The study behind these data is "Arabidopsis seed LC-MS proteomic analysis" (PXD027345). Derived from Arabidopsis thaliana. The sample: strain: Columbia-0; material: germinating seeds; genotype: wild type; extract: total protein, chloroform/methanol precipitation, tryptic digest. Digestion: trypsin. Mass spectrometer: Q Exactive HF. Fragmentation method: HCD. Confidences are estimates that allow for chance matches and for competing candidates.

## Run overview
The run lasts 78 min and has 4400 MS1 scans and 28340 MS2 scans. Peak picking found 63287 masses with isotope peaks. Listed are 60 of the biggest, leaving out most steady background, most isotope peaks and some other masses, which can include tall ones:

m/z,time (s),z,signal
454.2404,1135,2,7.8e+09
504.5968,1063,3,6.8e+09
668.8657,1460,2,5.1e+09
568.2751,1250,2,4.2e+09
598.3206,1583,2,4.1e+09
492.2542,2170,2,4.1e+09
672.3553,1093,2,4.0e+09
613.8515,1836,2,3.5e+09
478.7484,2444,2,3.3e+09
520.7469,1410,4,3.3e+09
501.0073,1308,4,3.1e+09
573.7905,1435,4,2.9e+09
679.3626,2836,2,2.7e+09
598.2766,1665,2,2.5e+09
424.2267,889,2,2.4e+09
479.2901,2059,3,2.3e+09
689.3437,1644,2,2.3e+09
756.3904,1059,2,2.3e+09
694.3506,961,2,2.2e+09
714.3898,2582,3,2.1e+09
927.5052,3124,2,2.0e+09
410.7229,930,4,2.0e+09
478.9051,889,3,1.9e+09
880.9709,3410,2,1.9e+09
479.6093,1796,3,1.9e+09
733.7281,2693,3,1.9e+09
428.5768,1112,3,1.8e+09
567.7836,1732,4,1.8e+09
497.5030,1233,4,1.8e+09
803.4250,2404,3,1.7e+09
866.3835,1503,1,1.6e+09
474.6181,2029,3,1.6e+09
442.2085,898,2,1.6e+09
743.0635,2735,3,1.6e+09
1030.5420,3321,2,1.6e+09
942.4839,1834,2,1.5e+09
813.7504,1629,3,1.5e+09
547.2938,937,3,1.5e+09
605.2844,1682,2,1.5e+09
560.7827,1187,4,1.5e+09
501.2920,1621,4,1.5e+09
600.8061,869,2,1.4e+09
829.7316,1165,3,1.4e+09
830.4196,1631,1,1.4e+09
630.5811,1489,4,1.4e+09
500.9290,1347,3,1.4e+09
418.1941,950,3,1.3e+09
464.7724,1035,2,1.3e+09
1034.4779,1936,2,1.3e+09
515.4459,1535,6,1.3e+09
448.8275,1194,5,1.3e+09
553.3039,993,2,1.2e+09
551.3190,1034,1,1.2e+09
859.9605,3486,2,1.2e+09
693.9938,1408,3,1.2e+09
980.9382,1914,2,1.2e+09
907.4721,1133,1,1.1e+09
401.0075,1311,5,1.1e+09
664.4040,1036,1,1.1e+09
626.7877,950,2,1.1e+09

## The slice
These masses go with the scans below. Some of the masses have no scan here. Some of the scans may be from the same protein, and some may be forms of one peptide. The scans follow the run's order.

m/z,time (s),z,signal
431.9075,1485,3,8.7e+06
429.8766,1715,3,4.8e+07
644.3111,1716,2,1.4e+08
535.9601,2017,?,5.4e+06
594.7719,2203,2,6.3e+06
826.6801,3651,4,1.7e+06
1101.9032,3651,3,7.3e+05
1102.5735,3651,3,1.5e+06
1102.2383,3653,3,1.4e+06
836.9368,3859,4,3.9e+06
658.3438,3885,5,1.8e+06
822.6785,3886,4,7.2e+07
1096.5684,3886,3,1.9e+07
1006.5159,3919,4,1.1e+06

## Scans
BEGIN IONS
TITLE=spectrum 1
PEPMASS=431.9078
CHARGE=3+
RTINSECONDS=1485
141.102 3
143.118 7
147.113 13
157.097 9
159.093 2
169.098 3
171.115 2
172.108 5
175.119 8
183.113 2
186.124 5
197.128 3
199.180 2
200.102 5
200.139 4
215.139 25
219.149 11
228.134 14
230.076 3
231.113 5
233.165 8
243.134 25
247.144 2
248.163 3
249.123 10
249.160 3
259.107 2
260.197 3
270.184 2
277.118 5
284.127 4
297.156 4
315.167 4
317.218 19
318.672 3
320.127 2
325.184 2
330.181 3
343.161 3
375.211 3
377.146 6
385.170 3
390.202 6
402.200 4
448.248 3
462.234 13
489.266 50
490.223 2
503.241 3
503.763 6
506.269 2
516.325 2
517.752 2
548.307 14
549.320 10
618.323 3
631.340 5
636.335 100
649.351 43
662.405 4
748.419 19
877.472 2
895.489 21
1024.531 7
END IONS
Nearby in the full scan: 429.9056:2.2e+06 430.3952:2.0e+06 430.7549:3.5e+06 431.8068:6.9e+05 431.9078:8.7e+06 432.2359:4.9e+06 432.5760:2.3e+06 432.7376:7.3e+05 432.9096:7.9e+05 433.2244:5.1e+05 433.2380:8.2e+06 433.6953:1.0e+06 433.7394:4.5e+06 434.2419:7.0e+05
Assigned peaks: [(147.113, "y1"), (248.163, "y2"), (548.307, "y4"), (649.351, "y5"), (325.184, "y5^2"), (748.419, "y6"), (895.489, "y7"), (448.248, "y7^2"), (1024.531, "y8"), (157.097, "b2"), (270.184, "b3"), (631.340, "y5-H2O"), (877.472, "y7-H2O"), (503.763, "y8-H2O^2"), (390.202, "int(IEF)"), (402.200, "int(TDK(cam))")]
Candidate: GVIEFVTDK(cam)TK, probability 60%; else GVIEFVTD(cam)KTK, probability 10%; else something else, probability 30%
The peaks do not settle the modification site.

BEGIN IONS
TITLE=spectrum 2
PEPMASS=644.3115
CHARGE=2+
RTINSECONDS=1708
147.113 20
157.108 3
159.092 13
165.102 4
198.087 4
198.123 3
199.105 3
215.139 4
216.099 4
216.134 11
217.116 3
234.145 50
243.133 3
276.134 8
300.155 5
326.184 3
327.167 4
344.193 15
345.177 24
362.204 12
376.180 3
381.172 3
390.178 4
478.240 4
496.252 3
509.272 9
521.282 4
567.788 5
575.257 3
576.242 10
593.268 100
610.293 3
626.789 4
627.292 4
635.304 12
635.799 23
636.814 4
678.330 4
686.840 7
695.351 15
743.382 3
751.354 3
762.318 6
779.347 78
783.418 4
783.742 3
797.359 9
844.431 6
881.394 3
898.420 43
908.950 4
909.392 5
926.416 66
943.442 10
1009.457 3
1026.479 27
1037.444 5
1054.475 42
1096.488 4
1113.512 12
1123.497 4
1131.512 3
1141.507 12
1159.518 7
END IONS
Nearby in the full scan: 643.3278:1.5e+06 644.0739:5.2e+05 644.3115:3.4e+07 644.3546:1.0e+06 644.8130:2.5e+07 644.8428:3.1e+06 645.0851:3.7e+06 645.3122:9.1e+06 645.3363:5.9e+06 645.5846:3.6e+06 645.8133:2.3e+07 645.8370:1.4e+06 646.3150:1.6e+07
Assigned peaks: [(147.113, "y1"), (234.145, "y2"), (362.204, "y3"), (509.272, "y4"), (695.351, "y5"), (1131.512, "y9"), (478.240, "b4"), (593.268, "b5"), (779.347, "b6"), (390.178, "b6^2"), (926.416, "b7"), (1054.475, "b8"), (1141.507, "b9"), (216.134, "y2-H2O"), (217.116, "y2-NH3"), (344.193, "y3-H2O"), (345.177, "y3-NH3"), (678.330, "y5-NH3"), (575.257, "b5-H2O"), (576.242, "b5-NH3"), (762.318, "b6-NH3"), (381.172, "b6-H2O^2"), (909.392, "b7-NH3"), (1037.444, "b8-NH3"), (1123.497, "b9-H2O"), (751.354, "a6"), (898.420, "a7"), (1026.479, "a8"), (1113.512, "a9"), (635.304, "precursor-H2O^2"), (635.799, "precursor-NH3^2"), (198.087, "int(QS-H2O)"), (216.099, "int(QS)"), (276.134, "int(FQ)"), (159.092, "immonium W")]
Candidate: RSFSDWFQSK, probability 99%

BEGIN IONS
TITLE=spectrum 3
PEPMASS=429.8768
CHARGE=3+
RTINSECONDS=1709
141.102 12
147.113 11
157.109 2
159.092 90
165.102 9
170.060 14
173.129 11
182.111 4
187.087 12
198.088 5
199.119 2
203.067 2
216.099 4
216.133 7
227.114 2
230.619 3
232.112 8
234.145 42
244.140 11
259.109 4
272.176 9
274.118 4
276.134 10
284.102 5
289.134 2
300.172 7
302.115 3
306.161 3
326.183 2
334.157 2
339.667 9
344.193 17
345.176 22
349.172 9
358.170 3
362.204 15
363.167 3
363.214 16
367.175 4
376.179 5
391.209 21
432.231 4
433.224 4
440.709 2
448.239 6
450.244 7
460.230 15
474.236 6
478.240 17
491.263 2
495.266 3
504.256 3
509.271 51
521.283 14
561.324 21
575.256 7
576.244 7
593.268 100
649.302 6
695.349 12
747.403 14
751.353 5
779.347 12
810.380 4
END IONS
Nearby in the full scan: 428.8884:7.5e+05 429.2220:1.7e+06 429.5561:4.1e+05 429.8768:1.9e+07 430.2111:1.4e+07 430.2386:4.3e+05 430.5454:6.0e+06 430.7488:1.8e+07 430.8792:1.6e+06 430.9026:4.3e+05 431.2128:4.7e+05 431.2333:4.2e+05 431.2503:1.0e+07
The same neutral mass as scan 2, at another charge and at about the same time. Recurring here: scan 2's b4, b5, b6, y1, y2, y3, y4 and y5.
Assigned peaks: [(147.113, "y1"), (234.145, "y2"), (362.204, "y3"), (509.271, "y4"), (695.349, "y5"), (810.380, "y6"), (244.140, "b2"), (391.209, "b3"), (478.240, "b4"), (593.268, "b5"), (779.347, "b6"), (216.133, "y2-H2O"), (344.193, "y3-H2O"), (345.176, "y3-NH3"), (491.263, "y4-H2O"), (339.667, "y5-NH3^2"), (227.114, "b2-NH3"), (460.230, "b4-H2O"), (230.619, "b4-H2O^2"), (575.256, "b5-H2O"), (576.244, "b5-NH3"), (363.214, "a3"), (450.244, "a4"), (751.353, "a6"), (198.088, "int(QS-H2O)"), (203.067, "int(SD)"), (216.099, "int(QS)"), (274.118, "int(DW-CO)"), (276.134, "int(FQ)"), (302.115, "int(DW)"), (306.161, "int(WF-CO)"), (334.157, "int(WF)"), (363.167, "int(FQS)"), (159.092, "immonium W")]
Candidate: RSFSDWFQSK, probability 99%
Another precursor seems to contribute: IWLVDSK (2+), giving b2 300.172, y3 349.172, y4 448.239, y5 561.324, y6 747.403

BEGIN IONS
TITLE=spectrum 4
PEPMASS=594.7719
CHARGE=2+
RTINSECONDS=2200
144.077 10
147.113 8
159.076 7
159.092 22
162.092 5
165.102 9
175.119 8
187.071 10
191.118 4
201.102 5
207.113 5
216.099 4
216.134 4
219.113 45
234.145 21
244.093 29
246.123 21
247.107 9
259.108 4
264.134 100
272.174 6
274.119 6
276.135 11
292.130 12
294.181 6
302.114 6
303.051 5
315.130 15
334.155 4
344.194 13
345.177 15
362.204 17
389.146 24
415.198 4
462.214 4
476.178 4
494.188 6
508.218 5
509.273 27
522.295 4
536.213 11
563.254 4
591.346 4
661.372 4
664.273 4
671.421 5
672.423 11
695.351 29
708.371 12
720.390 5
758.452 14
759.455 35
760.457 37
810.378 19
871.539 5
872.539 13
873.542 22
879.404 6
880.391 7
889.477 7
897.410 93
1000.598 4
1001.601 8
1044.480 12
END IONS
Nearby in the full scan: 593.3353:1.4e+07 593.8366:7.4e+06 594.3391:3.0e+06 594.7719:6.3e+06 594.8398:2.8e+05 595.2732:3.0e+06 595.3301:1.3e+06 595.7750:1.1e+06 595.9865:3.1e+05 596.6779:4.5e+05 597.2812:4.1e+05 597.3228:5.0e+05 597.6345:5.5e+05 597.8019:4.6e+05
Compared with scan 2, this peptide measures about 99.08 Da lighter. Recurring here: scan 2's y1, y2, y3, y4 and y5. Shifted by that mass: that scan's b5 to 494.188 (b4 here).
Assigned peaks: [(147.113, "y1"), (234.145, "y2"), (362.204, "y3"), (509.273, "y4"), (695.351, "y5"), (810.378, "y6"), (897.410, "y7"), (1044.480, "y8"), (292.130, "b2"), (494.188, "b4"), (216.134, "y2-H2O"), (344.194, "y3-H2O"), (345.177, "y3-NH3"), (879.404, "y7-H2O"), (880.391, "y7-NH3"), (274.119, "b2-H2O"), (476.178, "b4-H2O"), (264.134, "a2"), (216.099, "int(QS)"), (276.135, "int(FQ)"), (302.114, "int(DW)"), (334.155, "int(WF)"), (389.146, "int(SDW)"), (462.214, "int(WFQ)"), (536.213, "int(FSDW)"), (159.092, "immonium W")]
Candidate: (cam)-SFSDWFQSK, probability 90%

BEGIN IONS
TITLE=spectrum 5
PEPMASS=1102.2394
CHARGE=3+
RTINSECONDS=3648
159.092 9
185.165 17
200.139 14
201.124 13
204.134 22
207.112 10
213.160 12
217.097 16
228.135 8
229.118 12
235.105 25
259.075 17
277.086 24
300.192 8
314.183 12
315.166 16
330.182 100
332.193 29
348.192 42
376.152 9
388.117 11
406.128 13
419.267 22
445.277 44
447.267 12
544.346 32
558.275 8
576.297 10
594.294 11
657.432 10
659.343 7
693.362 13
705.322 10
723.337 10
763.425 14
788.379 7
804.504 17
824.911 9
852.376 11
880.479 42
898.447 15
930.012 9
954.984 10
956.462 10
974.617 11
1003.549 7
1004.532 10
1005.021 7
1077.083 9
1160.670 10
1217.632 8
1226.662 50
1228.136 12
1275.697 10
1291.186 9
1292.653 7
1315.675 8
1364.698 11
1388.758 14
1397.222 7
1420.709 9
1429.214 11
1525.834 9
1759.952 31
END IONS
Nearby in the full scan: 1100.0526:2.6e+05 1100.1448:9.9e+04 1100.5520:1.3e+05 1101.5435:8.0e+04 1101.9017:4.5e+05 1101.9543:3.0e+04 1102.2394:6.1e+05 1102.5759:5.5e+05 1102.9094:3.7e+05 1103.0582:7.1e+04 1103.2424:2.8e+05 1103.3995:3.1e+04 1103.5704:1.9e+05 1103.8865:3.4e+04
Assigned peaks: [(204.134, "y2"), (332.193, "y3"), (445.277, "y4"), (544.346, "y5"), (657.432, "y6"), (804.504, "y7"), (1160.670, "y11"), (1275.697, "y12"), (1525.834, "y14"), (763.425, "y14^2"), (1759.952, "y16"), (880.479, "y16^2"), (930.012, "y17^2"), (1003.549, "y18^2"), (1077.083, "y19^2"), (1226.662, "y22^2"), (1291.186, "y23^2"), (1364.698, "y24^2"), (1429.214, "y25^2"), (235.105, "b2"), (348.192, "b3"), (723.337, "b6"), (852.376, "b7"), (314.183, "y3-H2O"), (315.166, "y3-NH3"), (1397.222, "y25-CH4SO^2"), (1420.709, "y25-NH3^2"), (217.097, "b2-H2O"), (330.182, "b3-H2O"), (659.343, "b6-CH4SO"), (705.322, "b6-H2O"), (788.379, "b7-CH4SO"), (207.112, "a2"), (185.165, "int(LV-CO)"), (201.124, "int(SL)"), (213.160, "int(LV)"), (229.118, "int(VE)"), (259.075, "int(EM(ox)-H2O)"), (277.086, "int(EM(ox))"), (300.192, "int(SLV)"), (376.152, "int(VEM(ox))"), (388.117, "int(EM(ox)E-H2O)"), (406.128, "int(EM(ox)E)"), (594.294, "int(PTTFF)"), (693.362, "int(PTTFFV)")]
Candidate: FSLVEM(ox)EPTTFFVPHHLDADAVFIVLQGK at M+1, probability 99%

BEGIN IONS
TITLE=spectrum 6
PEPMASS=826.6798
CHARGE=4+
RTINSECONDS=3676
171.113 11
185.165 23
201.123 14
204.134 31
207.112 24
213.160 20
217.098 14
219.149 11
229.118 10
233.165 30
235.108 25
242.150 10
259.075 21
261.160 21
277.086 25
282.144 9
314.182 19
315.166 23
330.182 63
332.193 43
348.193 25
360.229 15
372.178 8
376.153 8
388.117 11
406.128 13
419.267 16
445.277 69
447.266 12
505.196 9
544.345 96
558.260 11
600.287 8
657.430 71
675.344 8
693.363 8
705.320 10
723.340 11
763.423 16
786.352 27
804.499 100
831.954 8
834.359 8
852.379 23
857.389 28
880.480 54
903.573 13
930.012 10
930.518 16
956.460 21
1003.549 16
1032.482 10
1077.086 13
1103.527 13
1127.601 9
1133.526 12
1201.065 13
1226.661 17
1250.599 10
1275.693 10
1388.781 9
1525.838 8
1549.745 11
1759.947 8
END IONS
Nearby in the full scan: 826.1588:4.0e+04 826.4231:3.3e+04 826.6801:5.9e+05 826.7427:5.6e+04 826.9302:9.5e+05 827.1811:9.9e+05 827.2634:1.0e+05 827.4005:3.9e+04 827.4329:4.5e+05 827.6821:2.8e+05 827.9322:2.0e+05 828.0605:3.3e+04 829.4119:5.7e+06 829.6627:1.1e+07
Assigned peaks: [(204.134, "y2"), (332.193, "y3"), (445.277, "y4"), (544.345, "y5"), (657.430, "y6"), (804.499, "y7"), (903.573, "y8"), (1275.693, "y12"), (1388.781, "y13"), (1525.838, "y14"), (763.423, "y14^2"), (831.954, "y15^2"), (1759.947, "y16"), (880.480, "y16^2"), (930.012, "y17^2"), (1003.549, "y18^2"), (1077.086, "y19^2"), (1127.601, "y20^2"), (1226.661, "y22^2"), (235.108, "b2"), (348.193, "b3"), (723.340, "b6"), (852.379, "b7"), (1201.065, "b21^2"), (1250.599, "b22^2"), (314.182, "y3-H2O"), (315.166, "y3-NH3"), (217.098, "b2-H2O"), (330.182, "b3-H2O"), (1032.482, "b9-H2O"), (1133.526, "b10-H2O"), (207.112, "a2"), (171.113, "int(AV)"), (185.165, "int(LV-CO)"), (201.123, "int(SL)"), (213.160, "int(LV)"), (229.118, "int(VE)"), (233.165, "int(FI-CO)"), (242.150, "int(LQ)"), (259.075, "int(EM(ox)-H2O)"), (261.160, "int(FI)"), (277.086, "int(EM(ox))"), (360.229, "int(VFI)"), (372.178, "int(PHH)"), (376.153, "int(VEM(ox))"), (388.117, "int(EM(ox)E-H2O)"), (406.128, "int(EM(ox)E)"), (505.196, "int(VEM(ox)E)"), (600.287, "int(PHHLD)"), (693.363, "int(PTTFFV)"), (930.518, "y17^2 iso1")]
Candidate: FSLVEM(ox)EPTTFFVPHHLDADAVFIVLQGK, probability 99%

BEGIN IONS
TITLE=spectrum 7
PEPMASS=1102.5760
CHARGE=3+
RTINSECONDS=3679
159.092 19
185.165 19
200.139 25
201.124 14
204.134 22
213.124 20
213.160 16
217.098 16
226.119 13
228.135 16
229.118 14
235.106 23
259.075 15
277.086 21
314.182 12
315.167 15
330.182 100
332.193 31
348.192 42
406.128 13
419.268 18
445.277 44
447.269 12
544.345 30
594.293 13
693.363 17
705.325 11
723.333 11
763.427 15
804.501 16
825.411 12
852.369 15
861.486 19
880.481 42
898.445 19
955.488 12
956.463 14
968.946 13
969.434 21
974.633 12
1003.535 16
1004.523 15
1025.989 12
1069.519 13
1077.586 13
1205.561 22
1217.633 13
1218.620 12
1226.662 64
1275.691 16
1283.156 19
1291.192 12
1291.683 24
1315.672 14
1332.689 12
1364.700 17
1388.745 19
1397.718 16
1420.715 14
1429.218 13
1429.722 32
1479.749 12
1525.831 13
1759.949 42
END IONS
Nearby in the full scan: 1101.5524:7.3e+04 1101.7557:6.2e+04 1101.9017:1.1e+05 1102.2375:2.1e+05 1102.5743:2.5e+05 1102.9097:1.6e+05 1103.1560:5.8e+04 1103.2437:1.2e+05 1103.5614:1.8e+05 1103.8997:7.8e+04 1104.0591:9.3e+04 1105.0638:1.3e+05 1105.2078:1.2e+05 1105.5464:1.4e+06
Assigned peaks: [(204.134, "y2"), (332.193, "y3"), (445.277, "y4"), (544.345, "y5"), (804.501, "y7"), (1275.691, "y12"), (1525.831, "y14"), (763.427, "y14^2"), (1759.949, "y16"), (880.481, "y16^2"), (1003.535, "y18^2"), (1226.662, "y22^2"), (1291.192, "y23^2"), (1364.700, "y24^2"), (1429.218, "y25^2"), (235.106, "b2"), (348.192, "b3"), (447.269, "b4"), (723.333, "b6"), (852.369, "b7"), (314.182, "y3-H2O"), (315.167, "y3-NH3"), (1217.633, "y22-H2O^2"), (1332.689, "y24-CH4SO^2"), (1420.715, "y25-NH3^2"), (217.098, "b2-H2O"), (330.182, "b3-H2O"), (705.325, "b6-H2O"), (419.268, "a4"), (185.165, "int(LV-CO)"), (201.124, "int(SL)"), (213.160, "int(LV)"), (229.118, "int(VE)"), (259.075, "int(EM(ox)-H2O)"), (277.086, "int(EM(ox))"), (406.128, "int(EM(ox)E)"), (594.293, "int(PTTFF)"), (693.363, "int(PTTFFV)"), (1291.683, "y23^2 iso1"), (1429.722, "y25^2 iso1")]
Candidate: FSLVEM(ox)EPTTFFVPHHLDADAVFIVLQGK at M+2, probability 99%

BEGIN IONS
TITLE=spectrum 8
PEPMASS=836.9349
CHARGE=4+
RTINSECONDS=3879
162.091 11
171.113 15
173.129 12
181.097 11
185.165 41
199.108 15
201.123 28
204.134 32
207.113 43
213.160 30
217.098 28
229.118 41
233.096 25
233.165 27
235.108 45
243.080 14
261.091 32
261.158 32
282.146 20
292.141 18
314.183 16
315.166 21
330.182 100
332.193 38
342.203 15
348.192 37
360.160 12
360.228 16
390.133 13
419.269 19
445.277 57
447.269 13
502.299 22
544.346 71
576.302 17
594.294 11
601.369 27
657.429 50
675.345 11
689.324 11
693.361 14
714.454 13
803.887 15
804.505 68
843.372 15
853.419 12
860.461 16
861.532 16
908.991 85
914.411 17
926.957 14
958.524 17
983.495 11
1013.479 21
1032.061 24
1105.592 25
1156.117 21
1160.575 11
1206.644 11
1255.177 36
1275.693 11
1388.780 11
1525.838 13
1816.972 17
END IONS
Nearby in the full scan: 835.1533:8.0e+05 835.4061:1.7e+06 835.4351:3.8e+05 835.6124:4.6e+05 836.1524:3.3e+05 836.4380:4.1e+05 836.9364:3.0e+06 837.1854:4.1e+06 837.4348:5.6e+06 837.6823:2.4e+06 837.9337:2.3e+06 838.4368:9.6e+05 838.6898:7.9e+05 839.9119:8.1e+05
Against scan 6, the neutral mass is about 41.02 Da heavier. The peaks in common include scan 6's y3, y4, y5, y6, y7, y12, y13 and y14.
Assigned peaks: [(204.134, "y2"), (332.193, "y3"), (445.277, "y4"), (544.346, "y5"), (657.429, "y6"), (804.505, "y7"), (1275.693, "y12"), (1388.780, "y13"), (1525.838, "y14"), (860.461, "y15^2"), (1816.972, "y16"), (908.991, "y16^2"), (958.524, "y17^2"), (1032.061, "y18^2"), (1105.592, "y19^2"), (1156.117, "y20^2"), (1206.644, "y21^2"), (1255.177, "y22^2"), (235.108, "b2"), (348.192, "b3"), (576.302, "b5"), (314.183, "y3-H2O"), (315.166, "y3-NH3"), (217.098, "b2-H2O"), (330.182, "b3-H2O"), (207.113, "a2"), (171.113, "int(AV)"), (173.129, "int(SL-CO)"), (181.097, "int(PT-H2O)"), (185.165, "int(LV-CO)"), (199.108, "int(PT)"), (201.123, "int(SL)"), (213.160, "int(LV)"), (229.118, "int(VE)"), (233.096, "int(EM-CO)"), (233.165, "int(FI-CO)"), (243.080, "int(EM-H2O)"), (261.091, "int(EM)"), (261.158, "int(FI)"), (292.141, "int(PH(cam))"), (342.203, "int(LVE)"), (360.160, "int(VEM)"), (360.228, "int(VFI)"), (390.133, "int(EME)"), (594.294, "int(PTTFF)"), (693.361, "int(PTTFFV)")]
Candidate: FSLVEMEPTTFFVPH(cam)HLDADAVFIVLQGK, probability 75%; else FSLVEMEPTTFFVPHH(cam)LDADAVFIVLQGK, probability 15%
The peaks do not settle the modification site.

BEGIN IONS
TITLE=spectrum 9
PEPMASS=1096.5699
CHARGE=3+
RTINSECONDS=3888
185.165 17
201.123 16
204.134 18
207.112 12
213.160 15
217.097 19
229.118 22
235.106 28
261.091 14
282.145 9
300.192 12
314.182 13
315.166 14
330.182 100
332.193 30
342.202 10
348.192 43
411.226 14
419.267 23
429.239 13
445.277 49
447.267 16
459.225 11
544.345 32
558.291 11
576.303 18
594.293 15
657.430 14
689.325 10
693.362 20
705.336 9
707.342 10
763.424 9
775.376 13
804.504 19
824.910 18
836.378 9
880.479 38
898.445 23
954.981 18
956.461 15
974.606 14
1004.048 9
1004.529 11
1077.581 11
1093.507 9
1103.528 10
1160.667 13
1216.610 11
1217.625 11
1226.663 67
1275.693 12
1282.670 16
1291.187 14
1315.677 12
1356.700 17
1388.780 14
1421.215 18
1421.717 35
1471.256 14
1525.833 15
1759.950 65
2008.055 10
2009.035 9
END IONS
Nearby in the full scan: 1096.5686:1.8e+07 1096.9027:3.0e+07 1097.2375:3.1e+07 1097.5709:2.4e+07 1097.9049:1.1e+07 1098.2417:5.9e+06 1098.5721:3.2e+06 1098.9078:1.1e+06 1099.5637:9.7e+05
Compared with scan 6, the neutral mass is about 16.00 Da lighter. The peaks in common include scan 6's y7, y12, y13, y14, y14^2, y16, y16^2 and y22^2. Moved by the same mass: that scan's b6 to 707.342, b7 to 836.378.
Assigned peaks: [(204.134, "y2"), (332.193, "y3"), (445.277, "y4"), (544.345, "y5"), (657.430, "y6"), (804.504, "y7"), (974.606, "y9"), (1160.667, "y11"), (1275.693, "y12"), (1388.780, "y13"), (1525.833, "y14"), (763.424, "y14^2"), (1759.950, "y16"), (880.479, "y16^2"), (1226.663, "y22^2"), (1291.187, "y23^2"), (1356.700, "y24^2"), (1421.215, "y25^2"), (235.106, "b2"), (348.192, "b3"), (576.303, "b5"), (707.342, "b6"), (836.378, "b7"), (314.182, "y3-H2O"), (315.166, "y3-NH3"), (1282.670, "y23-NH3^2"), (217.097, "b2-H2O"), (330.182, "b3-H2O"), (558.291, "b5-H2O"), (207.112, "a2"), (185.165, "int(LV-CO)"), (201.123, "int(SL)"), (213.160, "int(LV)"), (229.118, "int(VE)"), (261.091, "int(EM)"), (300.192, "int(SLV)"), (342.202, "int(LVE)"), (594.293, "int(PTTFF)"), (693.362, "int(PTTFFV)"), (1421.717, "y25^2 iso1")]
Candidate: FSLVEMEPTTFFVPHHLDADAVFIVLQGK, probability 99%

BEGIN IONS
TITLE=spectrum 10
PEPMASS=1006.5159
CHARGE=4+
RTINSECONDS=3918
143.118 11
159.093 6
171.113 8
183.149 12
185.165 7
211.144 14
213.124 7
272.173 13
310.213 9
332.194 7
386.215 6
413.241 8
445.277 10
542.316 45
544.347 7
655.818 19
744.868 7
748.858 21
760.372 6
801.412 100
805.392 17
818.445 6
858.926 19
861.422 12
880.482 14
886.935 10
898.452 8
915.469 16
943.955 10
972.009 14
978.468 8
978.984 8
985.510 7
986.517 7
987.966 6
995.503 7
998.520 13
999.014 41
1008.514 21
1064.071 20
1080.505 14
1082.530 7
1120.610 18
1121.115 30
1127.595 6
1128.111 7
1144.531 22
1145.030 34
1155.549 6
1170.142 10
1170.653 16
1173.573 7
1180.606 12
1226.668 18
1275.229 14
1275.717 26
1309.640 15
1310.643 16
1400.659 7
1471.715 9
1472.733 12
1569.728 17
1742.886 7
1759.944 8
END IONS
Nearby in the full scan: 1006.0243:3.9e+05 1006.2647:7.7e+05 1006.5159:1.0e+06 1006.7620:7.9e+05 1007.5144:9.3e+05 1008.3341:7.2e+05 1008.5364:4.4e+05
Assigned peaks: [(332.194, "y3"), (445.277, "y4"), (544.347, "y5"), (1275.717, "y12"), (1759.944, "y16"), (880.482, "y16^2"), (1127.595, "y20^2"), (1226.668, "y22^2"), (171.113, "b2"), (1180.606, "b10"), (1309.640, "b11"), (1569.728, "b13"), (143.118, "a2"), (1310.643, "b11 iso1")]
Candidate: GIEN(deam)YRFSLVEMEPTTFFVPHHLDADAVFIVLQGK at M+2, probability 90%

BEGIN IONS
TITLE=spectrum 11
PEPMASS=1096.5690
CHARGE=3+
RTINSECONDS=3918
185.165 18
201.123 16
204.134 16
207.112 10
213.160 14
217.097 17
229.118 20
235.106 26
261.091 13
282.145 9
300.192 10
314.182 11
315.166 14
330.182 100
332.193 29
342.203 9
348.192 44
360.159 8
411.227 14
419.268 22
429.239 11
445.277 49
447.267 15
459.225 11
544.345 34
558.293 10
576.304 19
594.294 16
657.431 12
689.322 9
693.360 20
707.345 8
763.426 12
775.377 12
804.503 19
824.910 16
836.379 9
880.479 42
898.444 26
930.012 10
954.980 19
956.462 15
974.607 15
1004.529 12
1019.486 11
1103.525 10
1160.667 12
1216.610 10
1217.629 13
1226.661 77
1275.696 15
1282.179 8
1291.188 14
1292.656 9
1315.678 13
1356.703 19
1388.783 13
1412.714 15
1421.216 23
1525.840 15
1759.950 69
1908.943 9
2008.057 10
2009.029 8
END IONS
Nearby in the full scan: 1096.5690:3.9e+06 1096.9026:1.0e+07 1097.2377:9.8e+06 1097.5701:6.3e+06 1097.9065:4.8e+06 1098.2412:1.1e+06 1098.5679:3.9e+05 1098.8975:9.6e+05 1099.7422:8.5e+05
Same precursor as scan 9. Recurring here: scan 9's y14, y14^2, y16, y16^2, y22^2, y23^2, y24^2 and y25^2.
Assigned peaks: [(204.134, "y2"), (332.193, "y3"), (445.277, "y4"), (544.345, "y5"), (657.431, "y6"), (804.503, "y7"), (974.607, "y9"), (1160.667, "y11"), (1275.696, "y12"), (1388.783, "y13"), (1525.840, "y14"), (763.426, "y14^2"), (1759.950, "y16"), (880.479, "y16^2"), (930.012, "y17^2"), (1226.661, "y22^2"), (1291.188, "y23^2"), (1356.703, "y24^2"), (1421.216, "y25^2"), (235.106, "b2"), (348.192, "b3"), (447.267, "b4"), (576.304, "b5"), (707.345, "b6"), (836.379, "b7"), (314.182, "y3-H2O"), (315.166, "y3-NH3"), (1282.179, "y23-H2O^2"), (1412.714, "y25-NH3^2"), (217.097, "b2-H2O"), (330.182, "b3-H2O"), (558.293, "b5-H2O"), (207.112, "a2"), (419.268, "a4"), (185.165, "int(LV-CO)"), (201.123, "int(SL)"), (213.160, "int(LV)"), (229.118, "int(VE)"), (261.091, "int(EM)"), (300.192, "int(SLV)"), (342.203, "int(LVE)"), (360.159, "int(VEM)"), (594.294, "int(PTTFF)"), (693.360, "int(PTTFFV)")]
Candidate: FSLVEMEPTTFFVPHHLDADAVFIVLQGK, probability 99%

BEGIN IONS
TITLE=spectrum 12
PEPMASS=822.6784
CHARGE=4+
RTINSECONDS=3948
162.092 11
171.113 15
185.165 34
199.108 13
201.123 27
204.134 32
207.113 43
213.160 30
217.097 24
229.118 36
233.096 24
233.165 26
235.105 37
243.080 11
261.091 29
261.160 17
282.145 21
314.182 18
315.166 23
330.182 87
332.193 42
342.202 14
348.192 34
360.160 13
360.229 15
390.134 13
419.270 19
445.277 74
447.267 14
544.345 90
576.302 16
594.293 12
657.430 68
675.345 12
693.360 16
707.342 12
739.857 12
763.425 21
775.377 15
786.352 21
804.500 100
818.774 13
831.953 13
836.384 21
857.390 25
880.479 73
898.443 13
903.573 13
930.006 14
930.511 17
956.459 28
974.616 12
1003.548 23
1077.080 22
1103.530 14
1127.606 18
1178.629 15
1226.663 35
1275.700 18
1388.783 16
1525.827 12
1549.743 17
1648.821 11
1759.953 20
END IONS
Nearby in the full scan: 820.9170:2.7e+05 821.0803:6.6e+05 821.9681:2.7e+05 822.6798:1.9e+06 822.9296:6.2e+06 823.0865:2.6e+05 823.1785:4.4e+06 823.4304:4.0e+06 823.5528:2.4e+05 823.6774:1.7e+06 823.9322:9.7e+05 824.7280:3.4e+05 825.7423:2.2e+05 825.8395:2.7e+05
The same neutral mass as scan 11, at another charge and at about the same time. The peaks in common include scan 11's y12, y13, y14, y14^2, y16, y16^2, y17^2 and y22^2.
Assigned peaks: [(204.134, "y2"), (332.193, "y3"), (445.277, "y4"), (544.345, "y5"), (657.430, "y6"), (804.500, "y7"), (903.573, "y8"), (974.616, "y9"), (1275.700, "y12"), (1388.783, "y13"), (1525.827, "y14"), (763.425, "y14^2"), (831.953, "y15^2"), (1759.953, "y16"), (880.479, "y16^2"), (930.006, "y17^2"), (1003.548, "y18^2"), (1077.080, "y19^2"), (1127.606, "y20^2"), (1226.663, "y22^2"), (235.105, "b2"), (348.192, "b3"), (576.302, "b5"), (707.342, "b6"), (836.384, "b7"), (314.182, "y3-H2O"), (315.166, "y3-NH3"), (217.097, "b2-H2O"), (330.182, "b3-H2O"), (207.113, "a2"), (171.113, "int(AV)"), (185.165, "int(LV-CO)"), (199.108, "int(PT)"), (201.123, "int(SL)"), (213.160, "int(LV)"), (229.118, "int(VE)"), (233.096, "int(EM-CO)"), (233.165, "int(FI-CO)"), (243.080, "int(EM-H2O)"), (261.091, "int(EM)"), (261.160, "int(FI)"), (342.202, "int(LVE)"), (360.160, "int(VEM)"), (360.229, "int(VFI)"), (390.134, "int(EME)"), (594.293, "int(PTTFF)"), (693.360, "int(PTTFFV)"), (930.511, "y17^2 iso1")]
Candidate: FSLVEMEPTTFFVPHHLDADAVFIVLQGK, probability 99%

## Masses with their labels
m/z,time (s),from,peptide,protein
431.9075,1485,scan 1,GVIEFVTDK(cam)TK (uncertain),"PAP85, if the peptide is right"
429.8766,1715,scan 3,RSFSDWFQSK,PAP85
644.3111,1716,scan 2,RSFSDWFQSK,PAP85
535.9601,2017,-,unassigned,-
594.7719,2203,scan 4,(cam)-SFSDWFQSK,PAP85
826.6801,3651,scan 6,FSLVEM(ox)EPTTFFVPHHLDADAVFIVLQGK,PAP85
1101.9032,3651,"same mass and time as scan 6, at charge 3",FSLVEM(ox)EPTTFFVPHHLDADAVFIVLQGK,PAP85
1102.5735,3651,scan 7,FSLVEM(ox)EPTTFFVPHHLDADAVFIVLQGK at M+2,PAP85
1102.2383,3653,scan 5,FSLVEM(ox)EPTTFFVPHHLDADAVFIVLQGK at M+1,PAP85
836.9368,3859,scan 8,FSLVEMEPTTFFVPH(cam)HLDADAVFIVLQGK (site uncertain),PAP85
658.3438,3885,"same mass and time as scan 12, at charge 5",FSLVEMEPTTFFVPHHLDADAVFIVLQGK,PAP85
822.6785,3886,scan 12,FSLVEMEPTTFFVPHHLDADAVFIVLQGK,PAP85
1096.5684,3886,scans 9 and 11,FSLVEMEPTTFFVPHHLDADAVFIVLQGK,PAP85
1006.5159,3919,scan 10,GIEN(deam)YRFSLVEMEPTTFFVPHHLDADAVFIVLQGK at M+2,PAP85

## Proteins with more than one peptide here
- Scans 2, 3, 4, 5, 6, 7, 8, 9, 10, 11 and 12: 4 peptides of Vicilin-like seed storage protein At3g22640 (PAP85, Q9LUJ7). These scans cover residues 69-78 and 98-132 of its 486 residues. Scan 1 may belong here too.